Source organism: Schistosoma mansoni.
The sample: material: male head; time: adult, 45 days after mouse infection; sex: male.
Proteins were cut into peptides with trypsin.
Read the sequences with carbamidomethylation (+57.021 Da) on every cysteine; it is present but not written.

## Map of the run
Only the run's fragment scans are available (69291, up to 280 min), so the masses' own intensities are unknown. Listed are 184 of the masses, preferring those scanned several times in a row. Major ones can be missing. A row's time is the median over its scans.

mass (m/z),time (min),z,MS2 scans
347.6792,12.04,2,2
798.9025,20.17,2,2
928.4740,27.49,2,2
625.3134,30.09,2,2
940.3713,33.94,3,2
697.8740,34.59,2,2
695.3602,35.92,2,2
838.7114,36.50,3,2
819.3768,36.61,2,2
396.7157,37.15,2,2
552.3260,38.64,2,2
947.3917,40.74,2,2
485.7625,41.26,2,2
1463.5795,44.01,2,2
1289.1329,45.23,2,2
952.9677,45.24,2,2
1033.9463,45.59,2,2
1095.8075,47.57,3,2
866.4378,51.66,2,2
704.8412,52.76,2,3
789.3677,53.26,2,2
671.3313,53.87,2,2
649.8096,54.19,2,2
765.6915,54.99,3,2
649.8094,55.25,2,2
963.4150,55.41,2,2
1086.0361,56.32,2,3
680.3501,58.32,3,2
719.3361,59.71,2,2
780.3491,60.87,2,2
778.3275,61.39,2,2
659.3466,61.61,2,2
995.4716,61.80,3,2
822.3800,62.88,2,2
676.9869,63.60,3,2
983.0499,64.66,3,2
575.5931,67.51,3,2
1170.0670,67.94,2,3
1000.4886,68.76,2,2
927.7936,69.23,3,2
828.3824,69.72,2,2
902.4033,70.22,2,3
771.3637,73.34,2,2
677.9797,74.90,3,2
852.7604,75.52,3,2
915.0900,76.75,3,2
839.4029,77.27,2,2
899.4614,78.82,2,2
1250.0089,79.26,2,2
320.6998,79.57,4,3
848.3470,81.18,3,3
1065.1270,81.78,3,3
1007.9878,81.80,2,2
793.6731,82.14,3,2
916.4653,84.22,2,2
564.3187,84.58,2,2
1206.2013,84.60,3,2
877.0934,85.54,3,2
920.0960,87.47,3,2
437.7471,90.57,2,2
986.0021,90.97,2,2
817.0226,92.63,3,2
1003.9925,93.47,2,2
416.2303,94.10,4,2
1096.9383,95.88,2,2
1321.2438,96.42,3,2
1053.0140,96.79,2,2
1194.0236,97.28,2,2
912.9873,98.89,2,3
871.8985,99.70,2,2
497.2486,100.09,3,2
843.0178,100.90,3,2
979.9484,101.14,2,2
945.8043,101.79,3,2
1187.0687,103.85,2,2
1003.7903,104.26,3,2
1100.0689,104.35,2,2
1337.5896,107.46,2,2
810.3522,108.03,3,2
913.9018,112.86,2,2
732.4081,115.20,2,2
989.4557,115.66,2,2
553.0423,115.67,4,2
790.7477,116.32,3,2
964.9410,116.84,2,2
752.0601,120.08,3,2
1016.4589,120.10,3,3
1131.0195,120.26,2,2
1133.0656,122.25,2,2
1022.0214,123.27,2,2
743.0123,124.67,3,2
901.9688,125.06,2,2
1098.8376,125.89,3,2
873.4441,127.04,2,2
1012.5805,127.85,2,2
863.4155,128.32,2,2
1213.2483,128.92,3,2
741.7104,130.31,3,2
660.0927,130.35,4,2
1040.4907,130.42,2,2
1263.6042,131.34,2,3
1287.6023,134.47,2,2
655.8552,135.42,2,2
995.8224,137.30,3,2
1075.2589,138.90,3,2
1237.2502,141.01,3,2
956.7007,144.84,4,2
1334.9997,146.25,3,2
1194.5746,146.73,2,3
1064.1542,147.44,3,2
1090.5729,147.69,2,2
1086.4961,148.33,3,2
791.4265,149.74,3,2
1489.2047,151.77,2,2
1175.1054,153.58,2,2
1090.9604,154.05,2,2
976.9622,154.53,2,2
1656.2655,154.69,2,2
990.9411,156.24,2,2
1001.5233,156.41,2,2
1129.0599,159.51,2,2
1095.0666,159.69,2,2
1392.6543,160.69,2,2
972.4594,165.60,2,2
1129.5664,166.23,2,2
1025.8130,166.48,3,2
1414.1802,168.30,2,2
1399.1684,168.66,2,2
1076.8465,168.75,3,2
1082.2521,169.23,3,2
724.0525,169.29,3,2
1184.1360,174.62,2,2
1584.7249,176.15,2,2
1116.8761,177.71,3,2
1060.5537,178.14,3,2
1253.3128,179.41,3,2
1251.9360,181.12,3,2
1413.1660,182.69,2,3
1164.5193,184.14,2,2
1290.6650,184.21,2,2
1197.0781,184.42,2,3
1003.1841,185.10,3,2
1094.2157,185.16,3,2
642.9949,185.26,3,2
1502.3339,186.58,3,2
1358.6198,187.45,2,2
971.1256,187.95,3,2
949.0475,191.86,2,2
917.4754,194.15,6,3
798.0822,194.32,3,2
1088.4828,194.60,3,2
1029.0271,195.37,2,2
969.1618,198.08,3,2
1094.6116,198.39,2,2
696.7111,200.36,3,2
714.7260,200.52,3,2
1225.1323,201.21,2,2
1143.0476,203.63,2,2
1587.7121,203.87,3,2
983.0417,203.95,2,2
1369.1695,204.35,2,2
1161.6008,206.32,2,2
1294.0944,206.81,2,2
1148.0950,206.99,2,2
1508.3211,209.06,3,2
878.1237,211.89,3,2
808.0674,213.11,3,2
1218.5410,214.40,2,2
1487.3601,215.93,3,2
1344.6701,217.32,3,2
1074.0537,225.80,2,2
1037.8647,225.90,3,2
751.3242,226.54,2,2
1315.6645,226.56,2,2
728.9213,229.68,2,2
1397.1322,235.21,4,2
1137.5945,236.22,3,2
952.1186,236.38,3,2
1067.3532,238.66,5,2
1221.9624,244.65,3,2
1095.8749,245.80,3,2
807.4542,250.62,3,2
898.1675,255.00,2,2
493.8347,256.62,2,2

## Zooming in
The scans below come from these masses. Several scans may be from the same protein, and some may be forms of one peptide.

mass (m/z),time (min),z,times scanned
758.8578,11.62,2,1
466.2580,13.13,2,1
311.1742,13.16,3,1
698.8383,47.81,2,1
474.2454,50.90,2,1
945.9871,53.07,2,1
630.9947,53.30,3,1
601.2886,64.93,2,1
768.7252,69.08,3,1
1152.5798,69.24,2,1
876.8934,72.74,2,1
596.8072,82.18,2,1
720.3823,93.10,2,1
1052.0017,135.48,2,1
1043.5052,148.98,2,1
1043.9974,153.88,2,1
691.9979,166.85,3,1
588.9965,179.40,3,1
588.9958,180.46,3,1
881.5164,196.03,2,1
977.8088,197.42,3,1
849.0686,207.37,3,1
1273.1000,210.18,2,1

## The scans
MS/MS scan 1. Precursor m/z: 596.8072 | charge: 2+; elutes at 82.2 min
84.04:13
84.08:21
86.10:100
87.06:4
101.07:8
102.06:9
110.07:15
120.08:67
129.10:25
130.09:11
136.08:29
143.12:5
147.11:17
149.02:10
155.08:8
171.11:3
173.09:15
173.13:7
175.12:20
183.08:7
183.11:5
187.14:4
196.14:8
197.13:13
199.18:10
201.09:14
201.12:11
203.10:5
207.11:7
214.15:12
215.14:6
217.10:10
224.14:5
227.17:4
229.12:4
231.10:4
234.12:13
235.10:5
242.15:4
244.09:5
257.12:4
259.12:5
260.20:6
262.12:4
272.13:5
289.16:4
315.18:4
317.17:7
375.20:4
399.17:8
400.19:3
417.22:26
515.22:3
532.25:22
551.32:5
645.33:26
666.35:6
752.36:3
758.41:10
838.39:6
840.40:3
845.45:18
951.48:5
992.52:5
Explained peaks: 175.12 [y1 +R], 289.16 [y2 +N], 417.22 [y3 +Q], 532.25 [y4 +D], 645.33 [y5 +I], 758.41 [y6 +L], 845.45 [y7 +S], 992.52 [y8 +F], 201.09 [b2 +EA], 272.13 [y2-NH3], 400.19 [y3-NH3], 515.22 [y4-NH3], 183.08 [b2-H2O], 102.06 [a1], 173.09 [a2], 173.13 [int(SL-CO)], 183.11 [int(SL-H2O)], 199.18 [int(LI-CO)], 201.12 [int(SL)], 227.17 [int(LI)], 229.12 [int(ID)], 244.09 [int(DQ)], 84.04 [imm E-H2O], 86.10 [imm L/I], 87.06 [imm N], 101.07 [imm Q], 120.08 [imm F]
Putative peptide: EAFSLIDQNR
P(correct): 90%
Runners-up: n/a
Source protein: Myosin regulatory light chain, putative (G4LUD9)

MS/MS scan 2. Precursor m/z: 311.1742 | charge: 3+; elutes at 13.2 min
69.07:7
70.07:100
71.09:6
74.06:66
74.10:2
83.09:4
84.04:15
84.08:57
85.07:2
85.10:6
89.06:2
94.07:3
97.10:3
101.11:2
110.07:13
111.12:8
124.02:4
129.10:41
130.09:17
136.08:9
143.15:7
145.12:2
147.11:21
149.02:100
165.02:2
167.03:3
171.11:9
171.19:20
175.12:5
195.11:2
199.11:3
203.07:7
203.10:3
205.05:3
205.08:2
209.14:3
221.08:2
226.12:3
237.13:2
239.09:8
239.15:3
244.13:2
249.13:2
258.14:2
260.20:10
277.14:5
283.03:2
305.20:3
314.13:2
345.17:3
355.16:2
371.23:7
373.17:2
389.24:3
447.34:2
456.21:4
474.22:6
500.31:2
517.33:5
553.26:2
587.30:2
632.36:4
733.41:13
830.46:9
Explained peaks: 147.11 [y1 +K], 74.06 [y1++], 260.20 [y2 +L], 389.24 [y3 +E], 517.33 [y4 +K], 632.36 [y5 +D], 733.41 [y6 +T], 830.46 [y7 +P], 199.11 [b2 +TP], 129.10 [y1-H2O], 130.09 [y1-NH3], 371.23 [y3-H2O], 500.31 [y4-NH3], 171.11 [a2], 314.13 [int(PTD)], 345.17 [int(TDK)], 355.16 [int(DKE-H2O)], 373.17 [int(DKE)], 474.22 [int(TDKE)], 70.07 [imm P], 84.04 [imm E-H2O], 84.08 [imm K-NH3], 101.11 [imm K]
Putative peptide: TPTDKELK
P(correct): 99%
Runners-up: n/a
Source protein: Myosin regulatory light chain, putative (G4LUD9)

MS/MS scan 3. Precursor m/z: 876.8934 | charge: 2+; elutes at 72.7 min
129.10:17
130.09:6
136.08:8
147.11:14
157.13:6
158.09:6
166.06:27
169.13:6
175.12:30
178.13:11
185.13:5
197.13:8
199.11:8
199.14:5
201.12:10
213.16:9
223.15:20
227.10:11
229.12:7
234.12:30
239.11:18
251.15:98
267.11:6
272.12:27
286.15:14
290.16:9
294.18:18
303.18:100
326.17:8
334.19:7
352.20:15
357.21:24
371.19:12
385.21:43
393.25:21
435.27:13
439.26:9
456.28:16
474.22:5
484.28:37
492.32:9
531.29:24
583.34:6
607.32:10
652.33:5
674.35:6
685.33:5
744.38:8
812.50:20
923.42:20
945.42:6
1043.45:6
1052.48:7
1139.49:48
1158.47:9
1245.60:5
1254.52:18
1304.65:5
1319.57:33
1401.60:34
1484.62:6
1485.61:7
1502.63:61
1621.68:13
Explained peaks: 175.12 [y1 +R], 303.18 [y2 +Q], 531.29 [y4 +LD], 923.42 [y7 +YND], 1139.49 [y9 +SE], 1254.52 [y10 +D], 1401.60 [y11 +F], 1502.63 [y12 +T], 251.15 [b2 +LH], 352.20 [b3 +T], 158.09 [y1-NH3], 1484.62 [y12-H2O], 1485.61 [y12-NH3], 1621.68 [y13-H2O], 334.19 [b3-H2O], 223.15 [a2], 201.12 [int(DL-CO)], 229.12 [int(DL)], 239.11 [int(HT)], 136.08 [imm Y]
Putative peptide: LHTFDSEYNDLDQR
P(correct): 99%
Runners-up: n/a
Source protein: Eukaryotic translation initiation factor 3 subunit I (A0A3Q0KBV4)

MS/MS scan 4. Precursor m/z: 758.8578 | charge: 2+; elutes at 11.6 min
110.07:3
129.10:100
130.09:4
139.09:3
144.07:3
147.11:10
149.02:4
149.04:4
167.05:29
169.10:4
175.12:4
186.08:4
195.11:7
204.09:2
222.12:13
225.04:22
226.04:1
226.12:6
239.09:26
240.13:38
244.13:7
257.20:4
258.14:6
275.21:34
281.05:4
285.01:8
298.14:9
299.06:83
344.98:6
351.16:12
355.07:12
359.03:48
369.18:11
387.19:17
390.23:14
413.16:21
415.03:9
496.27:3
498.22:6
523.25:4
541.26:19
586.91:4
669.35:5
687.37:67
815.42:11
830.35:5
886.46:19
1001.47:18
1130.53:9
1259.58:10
Explained peaks: 147.11 [y1 +K], 275.21 [y2 +K], 390.23 [y3 +D], 687.37 [y6 +PAE], 815.42 [y8 +GA], 886.46 [y9 +A], 1001.47 [y10 +D], 1130.53 [y11 +E], 1259.58 [y12 +E], 258.14 [b2 +EK], 387.19 [b3 +E], 830.35 [b8], 129.10 [y1-H2O], 130.09 [y1-NH3], 257.20 [y2-H2O], 669.35 [y6-H2O], 240.13 [b2-H2O], 369.18 [b3-H2O], 498.22 [b4-H2O], 226.12 [int(GAP)], 298.14 [int(PAE)], 413.16 [int(PAED)], 541.26 [int(PAEDK)]
Putative peptide: EKEEDAGAPAEDKK
P(correct): 99%
Runners-up: n/a
Source protein: Myosin regulatory light chain, putative (G4LUD9)

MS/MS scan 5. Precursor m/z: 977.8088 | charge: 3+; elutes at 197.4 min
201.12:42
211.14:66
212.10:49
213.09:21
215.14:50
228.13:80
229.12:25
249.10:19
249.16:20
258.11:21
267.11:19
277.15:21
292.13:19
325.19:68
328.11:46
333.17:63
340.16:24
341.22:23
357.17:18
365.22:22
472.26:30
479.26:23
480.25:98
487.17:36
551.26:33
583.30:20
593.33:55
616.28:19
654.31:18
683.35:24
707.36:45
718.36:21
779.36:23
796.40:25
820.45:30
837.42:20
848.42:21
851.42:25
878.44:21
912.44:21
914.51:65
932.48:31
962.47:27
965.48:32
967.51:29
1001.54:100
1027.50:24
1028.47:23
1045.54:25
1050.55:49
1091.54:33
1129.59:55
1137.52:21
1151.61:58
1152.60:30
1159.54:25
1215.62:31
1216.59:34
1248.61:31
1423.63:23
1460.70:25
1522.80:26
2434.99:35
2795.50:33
Explained peaks: 333.17 [y3 +GEK], 480.25 [y4 +F], 593.33 [y5 +L], 707.36 [y6 +N], 820.45 [y7 +I], 967.51 [y8 +F], 1215.62 [y10 +TM[+15.9949]], 1216.59 [y21++], 1151.61 [y10-CH4SO], 912.44 [y16-NH3++], 583.30 [b5-CH4SO], 215.14 [a2], 325.19 [int(PLN)], 341.22 [int(INL)], 365.22 [int(PGPL)], 479.26 [int(PGPLN)]
Putative peptide: ELKEM[+15.9949]LDESPGPLNFTM[+15.9949]FINLFGEK
P(correct): 90%
Runners-up: n/a
Source protein: Myosin regulatory light chain, putative (G4LUD9)

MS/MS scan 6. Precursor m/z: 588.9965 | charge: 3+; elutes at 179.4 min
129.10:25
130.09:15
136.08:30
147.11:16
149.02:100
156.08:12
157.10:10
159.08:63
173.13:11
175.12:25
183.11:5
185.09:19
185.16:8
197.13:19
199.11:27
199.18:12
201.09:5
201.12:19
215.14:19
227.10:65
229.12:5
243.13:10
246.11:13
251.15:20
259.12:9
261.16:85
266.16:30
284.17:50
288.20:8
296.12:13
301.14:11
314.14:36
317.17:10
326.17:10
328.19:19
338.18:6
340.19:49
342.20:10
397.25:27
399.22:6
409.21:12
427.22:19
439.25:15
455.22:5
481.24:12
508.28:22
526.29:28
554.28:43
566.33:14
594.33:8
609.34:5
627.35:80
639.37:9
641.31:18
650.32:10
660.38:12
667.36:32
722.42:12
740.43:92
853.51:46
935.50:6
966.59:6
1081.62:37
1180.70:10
Explained peaks: 147.11 [y1 +K], 284.17 [y2 +H], 397.25 [y3 +L], 526.29 [y4 +E], 627.35 [y5 +T], 740.43 [y6 +L], 853.51 [y7 +I], 966.59 [y8 +L], 1081.62 [y9 +D], 1180.70 [y10 +V], 159.08 [b2 +SA], 246.11 [b3 +S], 129.10 [y1-H2O], 130.09 [y1-NH3], 266.16 [y2-H2O], 508.28 [y4-H2O], 609.34 [y5-H2O], 722.42 [y6-H2O], 296.12 [int(SPE-H2O)], 314.14 [int(SPE)], 328.19 [int(LVD)], 340.19 [int(PEL)], 342.20 [int(ELV)], 427.22 [int(SPEL)], 439.25 [int(PELV)], 481.24 [int(TELH)], 554.28 [int(PELVD)], 667.36 [int(PELVDL)]
Putative peptide: SASPELVDLILTELHK
P(correct): 99%
Runners-up: n/a
Source protein: Vacuolar protein-sorting-associated protein 25 (G4LXB4)

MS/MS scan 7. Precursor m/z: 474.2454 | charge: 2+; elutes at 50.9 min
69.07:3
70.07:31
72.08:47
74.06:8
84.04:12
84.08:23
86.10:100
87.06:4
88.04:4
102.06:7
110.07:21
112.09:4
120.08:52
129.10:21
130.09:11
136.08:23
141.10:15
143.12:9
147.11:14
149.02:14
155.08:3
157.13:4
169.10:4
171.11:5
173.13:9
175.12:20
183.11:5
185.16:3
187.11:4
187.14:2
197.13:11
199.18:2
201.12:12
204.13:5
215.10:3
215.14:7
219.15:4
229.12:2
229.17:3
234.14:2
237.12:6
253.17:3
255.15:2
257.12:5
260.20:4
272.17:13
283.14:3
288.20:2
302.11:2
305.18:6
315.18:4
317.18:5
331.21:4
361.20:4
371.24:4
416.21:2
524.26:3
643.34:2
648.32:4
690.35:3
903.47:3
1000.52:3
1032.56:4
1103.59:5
Explained peaks: 147.11 [y1 +K], 204.13 [y2 +G], 305.18 [y3 +T], 648.32 [y6 +DVE], 129.10 [y1-H2O], 130.09 [y1-NH3], 187.11 [y2-NH3], 416.21 [y4-H2O], 272.17 [a2], 72.08 [imm V], 74.06 [imm T], 84.04 [imm E-H2O], 84.08 [imm K-NH3], 86.10 [imm L/I], 88.04 [imm D], 102.06 [imm E]
Putative peptide: IWDVETGK
P(correct): 95%
Runners-up: n/a
Source protein: Eukaryotic translation initiation factor 3 subunit I (A0A3Q0KBV4)

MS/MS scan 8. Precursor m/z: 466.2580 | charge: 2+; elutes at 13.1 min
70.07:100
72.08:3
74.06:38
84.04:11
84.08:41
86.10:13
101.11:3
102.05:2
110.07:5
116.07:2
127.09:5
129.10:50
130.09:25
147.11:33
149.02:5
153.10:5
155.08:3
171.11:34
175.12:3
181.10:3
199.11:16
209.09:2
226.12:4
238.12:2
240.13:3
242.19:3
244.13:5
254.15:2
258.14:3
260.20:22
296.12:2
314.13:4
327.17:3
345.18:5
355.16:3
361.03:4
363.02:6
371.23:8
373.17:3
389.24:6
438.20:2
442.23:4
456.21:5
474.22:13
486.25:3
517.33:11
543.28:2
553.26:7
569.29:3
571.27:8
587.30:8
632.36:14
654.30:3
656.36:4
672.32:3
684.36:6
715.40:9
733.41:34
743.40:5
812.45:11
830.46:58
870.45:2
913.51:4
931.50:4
Same neutral mass as scan 2, at another charge and at about the same time. Recurring here: that scan's b2, y1, y2, y3, y4, y5, y6 and y7.
Explained peaks: 147.11 [y1 +K], 260.20 [y2 +L], 389.24 [y3 +E], 517.33 [y4 +K], 632.36 [y5 +D], 733.41 [y6 +T], 830.46 [y7 +P], 199.11 [b2 +TP], 543.28 [b5 +TDK], 672.32 [b6 +E], 129.10 [y1-H2O], 130.09 [y1-NH3], 242.19 [y2-H2O], 371.23 [y3-H2O], 715.40 [y6-H2O], 812.45 [y7-H2O], 181.10 [b2-H2O], 654.30 [b6-H2O], 74.06 [a1], 171.11 [a2], 931.50 [prec], 240.13 [int(KE-H2O)], 244.13 [int(DK)], 258.14 [int(KE)], 296.12 [int(PTD-H2O)], 314.13 [int(PTD)], 327.17 [int(TDK-H2O)], 345.18 [int(TDK)], 355.16 [int(DKE-H2O)], 373.17 [int(DKE)], 442.23 [int(PTDK)], 474.22 [int(TDKE)], 486.25 [int(DKEL)], 571.27 [int(PTDKE)], 684.36 [int(PTDKEL)], 70.07 [imm P], 84.04 [imm E-H2O], 84.08 [imm K-NH3], 86.10 [imm L/I], 101.11 [imm K], 102.05 [imm E]
Putative peptide: TPTDKELK
P(correct): 99%
Runners-up: n/a
Source protein: Myosin regulatory light chain, putative (G4LUD9)

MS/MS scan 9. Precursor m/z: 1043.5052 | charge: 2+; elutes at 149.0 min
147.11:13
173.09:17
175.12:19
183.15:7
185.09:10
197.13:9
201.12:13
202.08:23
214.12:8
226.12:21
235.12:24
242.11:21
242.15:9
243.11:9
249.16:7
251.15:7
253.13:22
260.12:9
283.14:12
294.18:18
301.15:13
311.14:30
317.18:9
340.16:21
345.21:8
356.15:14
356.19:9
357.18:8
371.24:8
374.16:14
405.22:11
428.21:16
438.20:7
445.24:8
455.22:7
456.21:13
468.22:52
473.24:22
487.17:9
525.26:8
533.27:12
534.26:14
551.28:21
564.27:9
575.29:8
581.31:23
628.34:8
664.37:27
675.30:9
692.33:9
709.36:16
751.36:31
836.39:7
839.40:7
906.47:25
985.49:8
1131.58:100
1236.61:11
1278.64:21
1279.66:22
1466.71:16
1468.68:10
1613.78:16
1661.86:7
Explained peaks: 147.11 [y1 +K], 294.18 [y2 +F], 551.28 [y4 +QE], 664.37 [y5 +I], 906.47 [y7 +NQ], 1131.58 [y9 +PQ], 1278.64 [y10 +F], 1466.71 [y12 +GM], 1613.78 [y13 +F], 173.09 [b2 +AT], 260.12 [b3 +S], 374.16 [b4 +N], 473.24 [b5 +V], 533.27 [y4-H2O], 534.26 [y4-NH3], 242.11 [b3-H2O], 356.15 [b4-H2O], 455.22 [b5-H2O], 456.21 [b5-NH3], 445.24 [a5], 202.08 [int(SN)], 214.12 [int(NV)], 226.12 [int(PQ)], 242.15 [int(QI)], 243.11 [int(QN)], 283.14 [int(SNV-H2O)], 301.15 [int(SNV)], 340.16 [int(PQN)], 356.19 [int(NQI)], 468.22 [int(PQNQ)], 581.31 [int(PQNQI)], 709.36 [int(PQNQIQ)], 1279.66 [y10 isotope]
Putative peptide: ATSNVFGMFPQNQIQEFK
P(correct): 99%
Runners-up: n/a
Source protein: Myosin regulatory light chain, putative (G4LUD9)

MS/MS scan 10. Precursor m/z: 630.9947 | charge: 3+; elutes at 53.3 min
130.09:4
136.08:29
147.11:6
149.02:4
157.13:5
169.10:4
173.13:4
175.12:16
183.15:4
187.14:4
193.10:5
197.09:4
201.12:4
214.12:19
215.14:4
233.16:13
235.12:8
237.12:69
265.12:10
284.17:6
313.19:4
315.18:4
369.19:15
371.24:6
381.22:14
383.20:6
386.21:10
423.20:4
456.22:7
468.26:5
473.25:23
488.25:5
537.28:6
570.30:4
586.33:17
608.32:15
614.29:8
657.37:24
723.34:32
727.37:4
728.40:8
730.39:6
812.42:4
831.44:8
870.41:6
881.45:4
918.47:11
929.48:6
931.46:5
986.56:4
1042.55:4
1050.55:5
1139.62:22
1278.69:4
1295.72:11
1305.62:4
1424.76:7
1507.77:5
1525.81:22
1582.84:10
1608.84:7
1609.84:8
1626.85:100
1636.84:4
Explained peaks: 175.12 [y1 +R], 386.21 [y3 +PN], 473.25 [y4 +S], 586.33 [y5 +I], 657.37 [y6 +A], 728.40 [y7 +A], 929.48 [y9 +NS], 1139.62 [y11 +PI], 1295.72 [y12 +R], 1424.76 [y13 +E], 1525.81 [y14 +T], 1626.85 [y15 +T], 265.12 [b2 +TY], 369.19 [y3-NH3], 456.22 [y4-NH3], 1278.69 [y12-NH3], 1608.84 [y15-H2O], 173.13 [int(IS-CO)], 201.12 [int(IS)], 488.25 [int(TTER)], 136.08 [imm Y], 1609.84 [y15-H2O isotope]
Putative peptide: TYTTERPINSAAISPNR
P(correct): 99%
Runners-up: n/a
Source protein: Eukaryotic translation initiation factor 3 subunit I (A0A3Q0KBV4)

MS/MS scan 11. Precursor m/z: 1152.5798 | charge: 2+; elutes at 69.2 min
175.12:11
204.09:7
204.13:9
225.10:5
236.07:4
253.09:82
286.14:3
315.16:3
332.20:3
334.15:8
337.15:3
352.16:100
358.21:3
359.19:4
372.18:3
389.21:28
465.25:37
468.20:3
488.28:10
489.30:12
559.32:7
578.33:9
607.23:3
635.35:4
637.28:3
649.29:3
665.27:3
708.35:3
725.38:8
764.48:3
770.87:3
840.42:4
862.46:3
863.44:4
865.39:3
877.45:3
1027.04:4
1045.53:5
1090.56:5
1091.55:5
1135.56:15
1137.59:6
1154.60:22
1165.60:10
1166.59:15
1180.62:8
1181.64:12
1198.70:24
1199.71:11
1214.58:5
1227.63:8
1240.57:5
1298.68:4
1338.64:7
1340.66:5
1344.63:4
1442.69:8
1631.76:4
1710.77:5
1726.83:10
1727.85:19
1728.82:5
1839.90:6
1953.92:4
Explained peaks: 204.13 [y2 +GK], 332.20 [y3 +Q], 389.21 [y4 +G], 488.28 [y5 +V], 559.32 [y6 +A], 862.46 [y9 +TTT], 1090.56 [y11 +EV], 1227.63 [y12 +H], 1298.68 [y13 +A], 1726.83 [y18], 1839.90 [y19 +L], 253.09 [b2 +DH], 352.16 [b3 +V], 465.25 [b4 +L], 578.33 [b5 +L], 635.35 [b6 +G], 877.45 [b9 +GGQ], 1214.58 [b12 +EAH], 1442.69 [b14 +EV], 315.16 [y3-NH3], 372.18 [y4-NH3], 334.15 [b3-H2O], 1727.85 [b17-H2O], 1728.82 [b17-NH3], 225.10 [a2]
Putative peptide: DHVLLGGGQEAHEVTTTAVGQGK
P(correct): 99%
Runners-up: n/a
Source protein: Eukaryotic translation initiation factor 3 subunit I (A0A3Q0KBV4)

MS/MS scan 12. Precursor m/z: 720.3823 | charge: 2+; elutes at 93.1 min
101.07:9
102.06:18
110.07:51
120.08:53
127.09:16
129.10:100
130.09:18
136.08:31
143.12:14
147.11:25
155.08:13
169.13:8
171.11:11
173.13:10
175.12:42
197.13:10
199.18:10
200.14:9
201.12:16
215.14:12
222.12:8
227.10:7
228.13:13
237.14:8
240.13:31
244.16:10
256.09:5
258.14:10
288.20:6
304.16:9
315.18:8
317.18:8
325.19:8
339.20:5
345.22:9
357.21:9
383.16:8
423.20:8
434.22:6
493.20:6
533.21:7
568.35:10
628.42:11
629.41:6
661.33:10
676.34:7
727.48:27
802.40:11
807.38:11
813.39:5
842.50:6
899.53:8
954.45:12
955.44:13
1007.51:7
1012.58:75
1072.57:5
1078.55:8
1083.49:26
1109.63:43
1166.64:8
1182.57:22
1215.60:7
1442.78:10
Explained peaks: nothing assigned
Putative peptide: not identified

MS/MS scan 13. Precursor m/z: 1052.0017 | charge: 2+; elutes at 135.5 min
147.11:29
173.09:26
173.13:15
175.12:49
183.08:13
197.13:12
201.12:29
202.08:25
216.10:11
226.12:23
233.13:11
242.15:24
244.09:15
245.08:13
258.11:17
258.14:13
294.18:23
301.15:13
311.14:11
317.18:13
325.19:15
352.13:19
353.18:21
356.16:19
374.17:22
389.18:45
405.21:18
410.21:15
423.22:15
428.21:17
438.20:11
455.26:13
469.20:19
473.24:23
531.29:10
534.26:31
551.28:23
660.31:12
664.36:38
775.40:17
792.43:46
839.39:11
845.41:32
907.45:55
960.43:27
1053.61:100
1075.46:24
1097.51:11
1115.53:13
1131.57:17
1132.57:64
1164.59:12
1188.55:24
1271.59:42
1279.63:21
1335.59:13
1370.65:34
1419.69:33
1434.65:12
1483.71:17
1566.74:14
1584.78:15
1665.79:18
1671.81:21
Compared with scan 9, this peptide measures about 16.99 Da heavier. Recurring here: that scan's b2, b4, b5, y1, y2, y4 and y5. Shifted by that mass: that scan's y12 to 1483.71.
Explained peaks: 147.11 [y1 +K], 294.18 [y2 +F], 423.22 [y3 +E], 551.28 [y4 +Q], 664.36 [y5 +I], 792.43 [y6 +Q], 907.45 [y7 +N[+0.9840]], 1132.57 [y9 +PQ], 1279.63 [y10 +F], 1483.71 [y12 +GM[+15.9949]], 173.09 [b2 +AT], 374.17 [b4 +SN], 473.24 [b5 +V], 405.21 [y3-H2O], 534.26 [y4-NH3], 775.40 [y6-NH3], 1115.53 [y9-NH3], 1419.69 [y12-CH4SO], 356.16 [b4-H2O], 301.15 [int(SNV)], 469.20 [int(PQN[+0.9840]Q)]
Putative peptide: ATSNVFGM[+15.9949]FPQN[+0.9840]QIQEFK
P(correct): 98%
Runners-up: n/a
Source protein: Myosin regulatory light chain, putative (G4LUD9)

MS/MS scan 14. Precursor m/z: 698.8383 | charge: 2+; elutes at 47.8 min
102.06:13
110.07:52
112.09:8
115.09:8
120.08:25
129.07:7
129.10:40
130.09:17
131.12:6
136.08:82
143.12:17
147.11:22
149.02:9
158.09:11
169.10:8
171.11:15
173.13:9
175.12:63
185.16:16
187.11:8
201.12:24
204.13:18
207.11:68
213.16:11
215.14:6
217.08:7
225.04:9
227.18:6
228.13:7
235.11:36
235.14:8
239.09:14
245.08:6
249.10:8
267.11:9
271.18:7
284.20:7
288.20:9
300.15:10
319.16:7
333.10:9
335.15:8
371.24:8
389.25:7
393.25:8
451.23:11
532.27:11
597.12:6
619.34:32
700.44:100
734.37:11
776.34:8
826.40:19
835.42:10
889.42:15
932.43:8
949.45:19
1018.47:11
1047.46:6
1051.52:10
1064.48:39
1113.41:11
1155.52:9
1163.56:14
Explained peaks: nothing assigned
Putative peptide: unidentified

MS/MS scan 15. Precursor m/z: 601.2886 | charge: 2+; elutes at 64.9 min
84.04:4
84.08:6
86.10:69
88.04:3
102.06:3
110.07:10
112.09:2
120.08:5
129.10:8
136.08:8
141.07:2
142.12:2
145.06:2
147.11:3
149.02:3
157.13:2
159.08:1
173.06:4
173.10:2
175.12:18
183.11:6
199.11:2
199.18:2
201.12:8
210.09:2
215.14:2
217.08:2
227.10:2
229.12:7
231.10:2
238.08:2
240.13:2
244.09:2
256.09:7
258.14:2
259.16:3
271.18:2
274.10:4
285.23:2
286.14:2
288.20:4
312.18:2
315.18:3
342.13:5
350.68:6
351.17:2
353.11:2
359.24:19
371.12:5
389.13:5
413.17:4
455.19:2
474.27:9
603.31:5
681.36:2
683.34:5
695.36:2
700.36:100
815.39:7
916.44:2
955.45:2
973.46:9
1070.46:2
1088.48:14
Explained peaks: 175.12 [y1 +R], 288.20 [y2 +L], 359.24 [y3 +A], 474.27 [y4 +D], 603.31 [y5 +E], 700.36 [y6 +P], 350.68 [y6++], 815.39 [y7 +D], 916.44 [y8 +T], 973.46 [y9 +G], 1088.48 [y10 +N[+0.9840]], 229.12 [b2 +LN[+0.9840]], 286.14 [b3 +G], 271.18 [y2-NH3], 683.34 [y6-NH3], 955.45 [y9-H2O], 1070.46 [y10-H2O], 201.12 [a2], 258.14 [a3], 141.07 [int(GT-H2O)], 145.06 [int(N[+0.9840]G-CO)], 159.08 [int(GT)], 173.06 [int(N[+0.9840]G)], 199.11 [int(PE-CO)], 217.08 [int(TD)], 227.10 [int(PE)], 256.09 [int(N[+0.9840]GT-H2O)], 274.10 [int(N[+0.9840]GT)], 342.13 [int(DPE)], 389.13 [int(N[+0.9840]GTD)], 413.17 [int(PEDA)], 84.04 [imm E-H2O], 86.10 [imm L/I], 88.04 [imm D], 102.06 [imm E], 112.09 [imm R-NH3]
Putative peptide: LN[+0.9840]GTDPEDALR
P(correct): 99%
Runners-up: n/a
Source protein: Myosin regulatory light chain, putative (G4LUD9)

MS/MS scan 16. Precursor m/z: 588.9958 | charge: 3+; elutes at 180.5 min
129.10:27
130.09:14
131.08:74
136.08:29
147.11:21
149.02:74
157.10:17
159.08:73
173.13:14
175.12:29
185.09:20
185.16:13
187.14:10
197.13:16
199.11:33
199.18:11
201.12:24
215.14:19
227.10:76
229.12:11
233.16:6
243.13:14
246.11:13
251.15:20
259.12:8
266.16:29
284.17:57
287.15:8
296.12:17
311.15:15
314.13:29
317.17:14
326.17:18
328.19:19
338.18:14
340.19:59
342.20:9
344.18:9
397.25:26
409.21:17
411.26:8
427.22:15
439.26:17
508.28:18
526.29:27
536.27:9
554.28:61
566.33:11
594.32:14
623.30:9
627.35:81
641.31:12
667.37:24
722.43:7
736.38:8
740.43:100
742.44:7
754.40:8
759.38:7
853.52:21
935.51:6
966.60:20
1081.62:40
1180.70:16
The same precursor as scan 6. The peaks in common include scan 6's y3, y4, y5, y6, y7, y8, y9 and y10.
Explained peaks: 147.11 [y1 +K], 284.17 [y2 +H], 397.25 [y3 +L], 526.29 [y4 +E], 627.35 [y5 +T], 740.43 [y6 +L], 853.52 [y7 +I], 966.60 [y8 +L], 1081.62 [y9 +D], 1180.70 [y10 +V], 159.08 [b2 +SA], 246.11 [b3 +S], 129.10 [y1-H2O], 130.09 [y1-NH3], 266.16 [y2-H2O], 722.43 [y6-H2O], 131.08 [a2], 296.12 [int(SPE-H2O)], 314.13 [int(SPE)], 326.17 [int(LTE-H2O)], 328.19 [int(LVD)], 340.19 [int(PEL)], 342.20 [int(ELV)], 344.18 [int(LTE)], 427.22 [int(SPEL)], 439.26 [int(PELV)], 554.28 [int(PELVD)], 667.37 [int(PELVDL)]
Putative peptide: SASPELVDLILTELHK
P(correct): 99%
Runners-up: n/a
Source protein: Vacuolar protein-sorting-associated protein 25 (G4LXB4)

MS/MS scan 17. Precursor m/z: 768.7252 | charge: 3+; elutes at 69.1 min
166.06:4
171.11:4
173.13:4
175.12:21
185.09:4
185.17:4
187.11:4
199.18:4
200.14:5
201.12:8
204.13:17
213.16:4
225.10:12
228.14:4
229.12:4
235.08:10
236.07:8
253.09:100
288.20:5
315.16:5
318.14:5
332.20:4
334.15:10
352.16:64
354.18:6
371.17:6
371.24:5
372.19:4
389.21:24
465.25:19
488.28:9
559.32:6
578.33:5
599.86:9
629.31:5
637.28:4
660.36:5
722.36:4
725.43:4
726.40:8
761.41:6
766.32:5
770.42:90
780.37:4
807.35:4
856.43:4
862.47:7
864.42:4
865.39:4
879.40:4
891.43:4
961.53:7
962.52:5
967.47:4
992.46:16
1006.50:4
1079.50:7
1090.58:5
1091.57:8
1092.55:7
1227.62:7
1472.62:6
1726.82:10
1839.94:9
Same neutral mass as scan 11, in a different charge state and at about the same time. The peaks in common include that scan's y4, y5, y6, y9, y11, y12, y18 and y19.
Explained peaks: 204.13 [y2 +GK], 332.20 [y3 +Q], 389.21 [y4 +G], 488.28 [y5 +V], 559.32 [y6 +A], 660.36 [y7 +T], 761.41 [y8 +T], 862.47 [y9 +T], 961.53 [y10 +V], 1090.58 [y11 +E], 1227.62 [y12 +H], 1726.82 [y18], 1839.94 [y19 +L], 253.09 [b2 +DH], 352.16 [b3 +V], 465.25 [b4 +L], 578.33 [b5 +L], 1006.50 [b10], 187.11 [y2-NH3], 315.16 [y3-NH3], 372.19 [y4-NH3], 235.08 [b2-H2O], 334.15 [b3-H2O], 864.42 [b17-H2O++], 225.10 [a2], 171.11 [int(LG)], 173.13 [int(VT-CO)], 185.17 [int(VL-CO)], 201.12 [int(VT)], 213.16 [int(VL)], 228.14 [int(LGG)], 229.12 [int(EV)]
Putative peptide: DHVLLGGGQEAHEVTTTAVGQGK
P(correct): 99%
Runners-up: n/a
Source protein: Eukaryotic translation initiation factor 3 subunit I (A0A3Q0KBV4)

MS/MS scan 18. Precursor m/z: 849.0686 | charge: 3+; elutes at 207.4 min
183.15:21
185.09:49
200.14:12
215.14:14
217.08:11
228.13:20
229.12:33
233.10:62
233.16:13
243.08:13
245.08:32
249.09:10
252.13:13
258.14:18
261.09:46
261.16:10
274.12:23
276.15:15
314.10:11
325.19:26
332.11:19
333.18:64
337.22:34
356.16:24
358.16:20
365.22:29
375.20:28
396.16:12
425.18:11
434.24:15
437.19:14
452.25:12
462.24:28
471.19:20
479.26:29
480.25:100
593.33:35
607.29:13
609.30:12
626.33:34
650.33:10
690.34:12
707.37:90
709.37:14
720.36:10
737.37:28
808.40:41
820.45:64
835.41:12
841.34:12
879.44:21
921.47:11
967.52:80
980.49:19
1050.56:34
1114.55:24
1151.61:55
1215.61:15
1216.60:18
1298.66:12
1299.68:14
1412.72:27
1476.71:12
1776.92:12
Against scan 5, this peptide measures about 386.22 Da lighter. Recurring here: that scan's y3, y4, y5, y6, y7, y8 and y10.
Explained peaks: 276.15 [y2 +EK], 333.18 [y3 +G], 480.25 [y4 +F], 593.33 [y5 +L], 707.37 [y6 +N], 820.45 [y7 +I], 967.52 [y8 +F], 1114.55 [y9 +M[+15.9949]], 1215.61 [y10 +T], 1476.71 [y12 +NF], 261.09 [b2 +EM], 258.14 [y2-H2O], 462.24 [y4-H2O], 690.34 [y6-NH3], 1050.56 [y9-CH4SO], 1151.61 [y10-CH4SO], 1412.72 [y12-CH4SO], 835.41 [y14-NH3++], 1776.92 [y16-CH4SO], 243.08 [b2-H2O], 356.16 [b3-H2O], 471.19 [b4-H2O], 841.34 [b8-H2O], 233.10 [a2], 185.09 [int(SP)], 200.14 [int(LN-CO)], 217.08 [int(ES)], 228.13 [int(LN)], 229.12 [int(LD)], 233.16 [int(FI-CO)], 245.08 [int(DE)], 249.09 [int(TM[+15.9949])], 252.13 [int(PGP)], 261.16 [int(FI)], 314.10 [int(DES-H2O)], 325.19 [int(PLN)], 332.11 [int(DES)], 358.16 [int(LDE)], 365.22 [int(PGPL)], 375.20 [int(LNF)], 396.16 [int(FTM[+15.9949])], 479.26 [int(PGPLN)], 626.33 [int(PGPLNF)], 1216.60 [y10 isotope]
Putative peptide: EMLDESPGPLNFTM[+15.9949]FINLFGEK
P(correct): 99%
Runners-up: n/a
Source protein: Myosin regulatory light chain, putative (G4LUD9)

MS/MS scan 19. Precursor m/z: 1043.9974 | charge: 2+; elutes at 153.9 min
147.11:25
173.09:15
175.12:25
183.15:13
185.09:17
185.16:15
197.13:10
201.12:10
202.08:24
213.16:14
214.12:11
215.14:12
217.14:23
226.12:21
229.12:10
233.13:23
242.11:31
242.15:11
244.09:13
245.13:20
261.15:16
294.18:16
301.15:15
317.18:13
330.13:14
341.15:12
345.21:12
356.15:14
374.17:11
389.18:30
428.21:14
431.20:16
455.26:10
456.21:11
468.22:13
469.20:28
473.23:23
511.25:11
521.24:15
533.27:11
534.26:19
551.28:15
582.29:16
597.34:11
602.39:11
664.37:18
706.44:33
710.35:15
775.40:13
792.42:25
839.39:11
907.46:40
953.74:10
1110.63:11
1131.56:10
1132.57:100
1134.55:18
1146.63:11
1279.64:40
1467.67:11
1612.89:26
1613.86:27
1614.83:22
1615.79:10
Relative to scan 9, the neutral mass is about 0.98 Da heavier. Recurring here: scan 9's b2, b4, b5, y1, y2, y4 and y5. Shifted by that mass: that scan's y7 to 907.46, y9 to 1132.57, y10 to 1279.64, y12 to 1467.67.
Explained peaks: 147.11 [y1 +K], 294.18 [y2 +F], 551.28 [y4 +QE], 664.37 [y5 +I], 792.42 [y6 +Q], 907.46 [y7 +N[+0.9840]], 1132.57 [y9 +PQ], 1279.64 [y10 +F], 1467.67 [y12 +GM], 173.09 [b2 +AT], 374.17 [b4 +SN], 473.23 [b5 +V], 533.27 [y4-H2O], 534.26 [y4-NH3], 775.40 [y6-NH3], 242.11 [b3-H2O], 356.15 [b4-H2O], 456.21 [b5-NH3], 301.15 [int(SNV)], 341.15 [int(PQN[+0.9840])], 469.20 [int(PQN[+0.9840]Q)], 582.29 [int(PQN[+0.9840]QI)], 710.35 [int(PQN[+0.9840]QIQ)]
Putative peptide: ATSNVFGMFPQN[+0.9840]QIQEFK
P(correct): 95%
Runners-up: n/a
Source protein: Myosin regulatory light chain, putative (G4LUD9)

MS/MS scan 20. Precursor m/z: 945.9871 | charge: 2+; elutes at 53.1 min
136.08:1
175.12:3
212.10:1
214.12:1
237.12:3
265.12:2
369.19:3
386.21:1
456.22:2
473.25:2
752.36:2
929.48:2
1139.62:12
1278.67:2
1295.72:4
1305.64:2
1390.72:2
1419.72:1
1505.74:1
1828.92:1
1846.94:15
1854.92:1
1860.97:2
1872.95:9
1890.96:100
Same neutral mass as scan 10, at another charge and at about the same time. Shared peaks include scan 10's b2, y1, y3, y4, y9, y11 and y12.
Explained peaks: 175.12 [y1 +R], 386.21 [y3 +PN], 473.25 [y4 +S], 929.48 [y9], 1139.62 [y11 +PI], 1295.72 [y12 +R], 265.12 [b2 +TY], 752.36 [b6], 1305.64 [b12], 369.19 [y3-NH3], 456.22 [y4-NH3], 237.12 [a2], 1890.96 [prec], 136.08 [imm Y]
Putative peptide: TYTTERPINSAAISPNR
P(correct): 99%
Runners-up: n/a
Source protein: Eukaryotic translation initiation factor 3 subunit I (A0A3Q0KBV4)

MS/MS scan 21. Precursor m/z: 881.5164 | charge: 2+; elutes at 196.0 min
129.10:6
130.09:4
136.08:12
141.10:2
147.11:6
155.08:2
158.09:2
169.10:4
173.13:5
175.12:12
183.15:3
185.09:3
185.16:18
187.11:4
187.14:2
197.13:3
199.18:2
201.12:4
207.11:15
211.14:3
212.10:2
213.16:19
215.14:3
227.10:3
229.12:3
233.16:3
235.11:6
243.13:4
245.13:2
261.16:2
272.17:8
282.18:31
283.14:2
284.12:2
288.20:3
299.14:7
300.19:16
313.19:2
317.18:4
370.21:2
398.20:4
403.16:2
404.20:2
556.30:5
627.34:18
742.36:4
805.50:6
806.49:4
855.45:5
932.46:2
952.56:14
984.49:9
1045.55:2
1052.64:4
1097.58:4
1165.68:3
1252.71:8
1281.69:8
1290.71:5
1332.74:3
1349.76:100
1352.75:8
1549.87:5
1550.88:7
Explained peaks: 175.12 [y1 +R], 288.20 [y2 +L], 805.50 [y6], 952.56 [y7 +F], 1165.68 [y9 +NV], 1252.71 [y10 +S], 1349.76 [y11 +P], 1549.87 [y13 +SI], 213.16 [b2 +IV], 300.19 [b3 +S], 158.09 [y1-NH3], 1332.74 [y11-NH3], 282.18 [b3-H2O], 185.16 [a2], 169.10 [int(VS-H2O)], 173.13 [int(SI-CO)], 183.15 [int(IP-CO)], 185.09 [int(PS)], 187.11 [int(VS)], 201.12 [int(SI)], 211.14 [int(IP)], 299.14 [int(PSN)], 398.20 [int(PSNV)], 136.08 [imm Y]
Putative peptide: IVSIPSNVFYQLLLR
P(correct): 99%
Runners-up: n/a
Source protein: Protein YOP1 (A0A5K4FCL4)

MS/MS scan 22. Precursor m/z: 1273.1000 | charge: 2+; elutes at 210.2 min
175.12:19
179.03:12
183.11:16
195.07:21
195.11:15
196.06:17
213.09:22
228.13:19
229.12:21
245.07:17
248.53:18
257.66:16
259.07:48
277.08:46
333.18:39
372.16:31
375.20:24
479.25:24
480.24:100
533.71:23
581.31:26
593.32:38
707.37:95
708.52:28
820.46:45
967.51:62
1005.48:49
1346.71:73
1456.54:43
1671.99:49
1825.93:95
Same neutral mass as scan 18, in a different charge state, but 3 min later. A modification may sit on another residue here, which would move the fragments between the two sites. The peaks in common include scan 18's y3, y4, y5, y6, y7 and y8.
Explained peaks: 333.18 [y3 +GEK], 480.24 [y4 +F], 593.32 [y5 +L], 707.37 [y6 +N], 820.46 [y7 +I], 967.51 [y8 +F], 277.08 [b2 +EM[+15.9949]], 213.09 [b2-CH4SO], 259.07 [b2-H2O], 372.16 [b3-H2O], 228.13 [int(LN)], 229.12 [int(LD)], 245.07 [int(DE)], 375.20 [int(LNF)]
Putative peptide: EM[+15.9949]LDESPGPLNFTMFINLFGEK
P(correct): 90%
Runners-up: n/a
Source protein: Myosin regulatory light chain, putative (G4LUD9)

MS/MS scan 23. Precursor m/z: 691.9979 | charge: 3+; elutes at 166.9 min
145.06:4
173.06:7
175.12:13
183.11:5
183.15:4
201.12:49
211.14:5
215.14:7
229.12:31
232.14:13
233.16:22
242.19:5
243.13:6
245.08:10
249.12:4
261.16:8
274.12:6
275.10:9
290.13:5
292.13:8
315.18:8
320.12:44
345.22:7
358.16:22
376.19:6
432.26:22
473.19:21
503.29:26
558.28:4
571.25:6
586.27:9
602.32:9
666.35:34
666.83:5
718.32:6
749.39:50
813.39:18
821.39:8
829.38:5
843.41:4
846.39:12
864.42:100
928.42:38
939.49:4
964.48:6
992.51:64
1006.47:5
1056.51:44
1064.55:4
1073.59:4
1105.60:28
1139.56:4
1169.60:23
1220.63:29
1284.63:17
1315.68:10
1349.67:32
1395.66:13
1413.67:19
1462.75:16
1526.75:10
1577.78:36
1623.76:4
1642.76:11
Explained peaks: 175.12 [y1 +R], 232.14 [y2 +G], 345.22 [y3 +L], 432.26 [y4 +S], 503.29 [y5 +A], 666.35 [y6 +Y], 813.39 [y7 +M[+15.9949]], 928.42 [y8 +D], 1056.51 [y9 +K], 1169.60 [y10 +L], 1284.63 [y11 +D], 1413.67 [y12 +E], 1526.75 [y13 +I], 821.39 [y14++ +D], 173.06 [b2 +DG], 320.12 [b3 +F], 749.39 [y7-CH4SO], 864.42 [y8-CH4SO], 992.51 [y9-CH4SO], 1105.60 [y10-CH4SO], 1220.63 [y11-CH4SO], 1349.67 [y12-CH4SO], 1395.66 [y12-H2O], 1462.75 [y13-CH4SO], 1577.78 [y14-CH4SO], 1623.76 [y14-H2O], 145.06 [a2], 292.13 [a3], 358.16 [int(DIE)], 376.19 [int(FID)], 473.19 [int(DIED)]
Putative peptide: DGFIDIEDLKDM[+15.9949]YASLGR
P(correct): 99%
Runners-up: n/a
Source protein: Myosin regulatory light chain, putative (G4LUD9)

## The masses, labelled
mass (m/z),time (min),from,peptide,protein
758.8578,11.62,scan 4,EKEEDAGAPAEDKK,"Myosin regulatory light chain, putative (G4LUD9)"
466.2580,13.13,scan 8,TPTDKELK,"Myosin regulatory light chain, putative (G4LUD9)"
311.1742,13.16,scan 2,TPTDKELK,"Myosin regulatory light chain, putative (G4LUD9)"
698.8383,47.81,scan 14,unknown,-
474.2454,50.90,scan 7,IWDVETGK,Eukaryotic translation initiation factor 3 subunit I (A0A3Q0KBV4)
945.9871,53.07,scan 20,TYTTERPINSAAISPNR,Eukaryotic translation initiation factor 3 subunit I (A0A3Q0KBV4)
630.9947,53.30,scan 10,TYTTERPINSAAISPNR,Eukaryotic translation initiation factor 3 subunit I (A0A3Q0KBV4)
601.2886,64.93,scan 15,LN[+0.9840]GTDPEDALR,"Myosin regulatory light chain, putative (G4LUD9)"
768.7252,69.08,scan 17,DHVLLGGGQEAHEVTTTAVGQGK,Eukaryotic translation initiation factor 3 subunit I (A0A3Q0KBV4)
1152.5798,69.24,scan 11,DHVLLGGGQEAHEVTTTAVGQGK,Eukaryotic translation initiation factor 3 subunit I (A0A3Q0KBV4)
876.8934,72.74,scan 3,LHTFDSEYNDLDQR,Eukaryotic translation initiation factor 3 subunit I (A0A3Q0KBV4)
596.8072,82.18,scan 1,EAFSLIDQNR,"Myosin regulatory light chain, putative (G4LUD9)"
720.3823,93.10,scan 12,unknown,-
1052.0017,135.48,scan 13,ATSNVFGM[+15.9949]FPQN[+0.9840]QIQEFK,"Myosin regulatory light chain, putative (G4LUD9)"
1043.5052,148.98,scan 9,ATSNVFGMFPQNQIQEFK,"Myosin regulatory light chain, putative (G4LUD9)"
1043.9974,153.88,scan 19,ATSNVFGMFPQN[+0.9840]QIQEFK,"Myosin regulatory light chain, putative (G4LUD9)"
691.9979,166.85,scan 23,DGFIDIEDLKDM[+15.9949]YASLGR,"Myosin regulatory light chain, putative (G4LUD9)"
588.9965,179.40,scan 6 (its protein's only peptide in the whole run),SASPELVDLILTELHK,Vacuolar protein-sorting-associated protein 25 (G4LXB4) (rests on one peptide)
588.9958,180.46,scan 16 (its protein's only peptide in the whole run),SASPELVDLILTELHK,Vacuolar protein-sorting-associated protein 25 (G4LXB4) (rests on one peptide)
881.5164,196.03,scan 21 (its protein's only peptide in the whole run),IVSIPSNVFYQLLLR,Protein YOP1 (A0A5K4FCL4) (rests on one peptide)
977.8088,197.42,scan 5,ELKEM[+15.9949]LDESPGPLNFTM[+15.9949]FINLFGEK,"Myosin regulatory light chain, putative (G4LUD9)"
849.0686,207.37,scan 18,EMLDESPGPLNFTM[+15.9949]FINLFGEK,"Myosin regulatory light chain, putative (G4LUD9)"
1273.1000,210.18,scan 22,EM[+15.9949]LDESPGPLNFTMFINLFGEK,"Myosin regulatory light chain, putative (G4LUD9)"

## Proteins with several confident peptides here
- Scans 1, 2, 4, 5, 8, 9, 13, 15, 18, 19, 22 and 23: 8 peptides of Myosin regulatory light chain, putative (G4LUD9). These scans cover residues 19-32 and 49-135 of its 200 residues.
- Scans 3, 7, 10, 11, 17 and 20: 4 peptides of Eukaryotic translation initiation factor 3 subunit I (A0A3Q0KBV4). These scans cover residues 78-85, 226-265 and 312-325 of its 327 residues.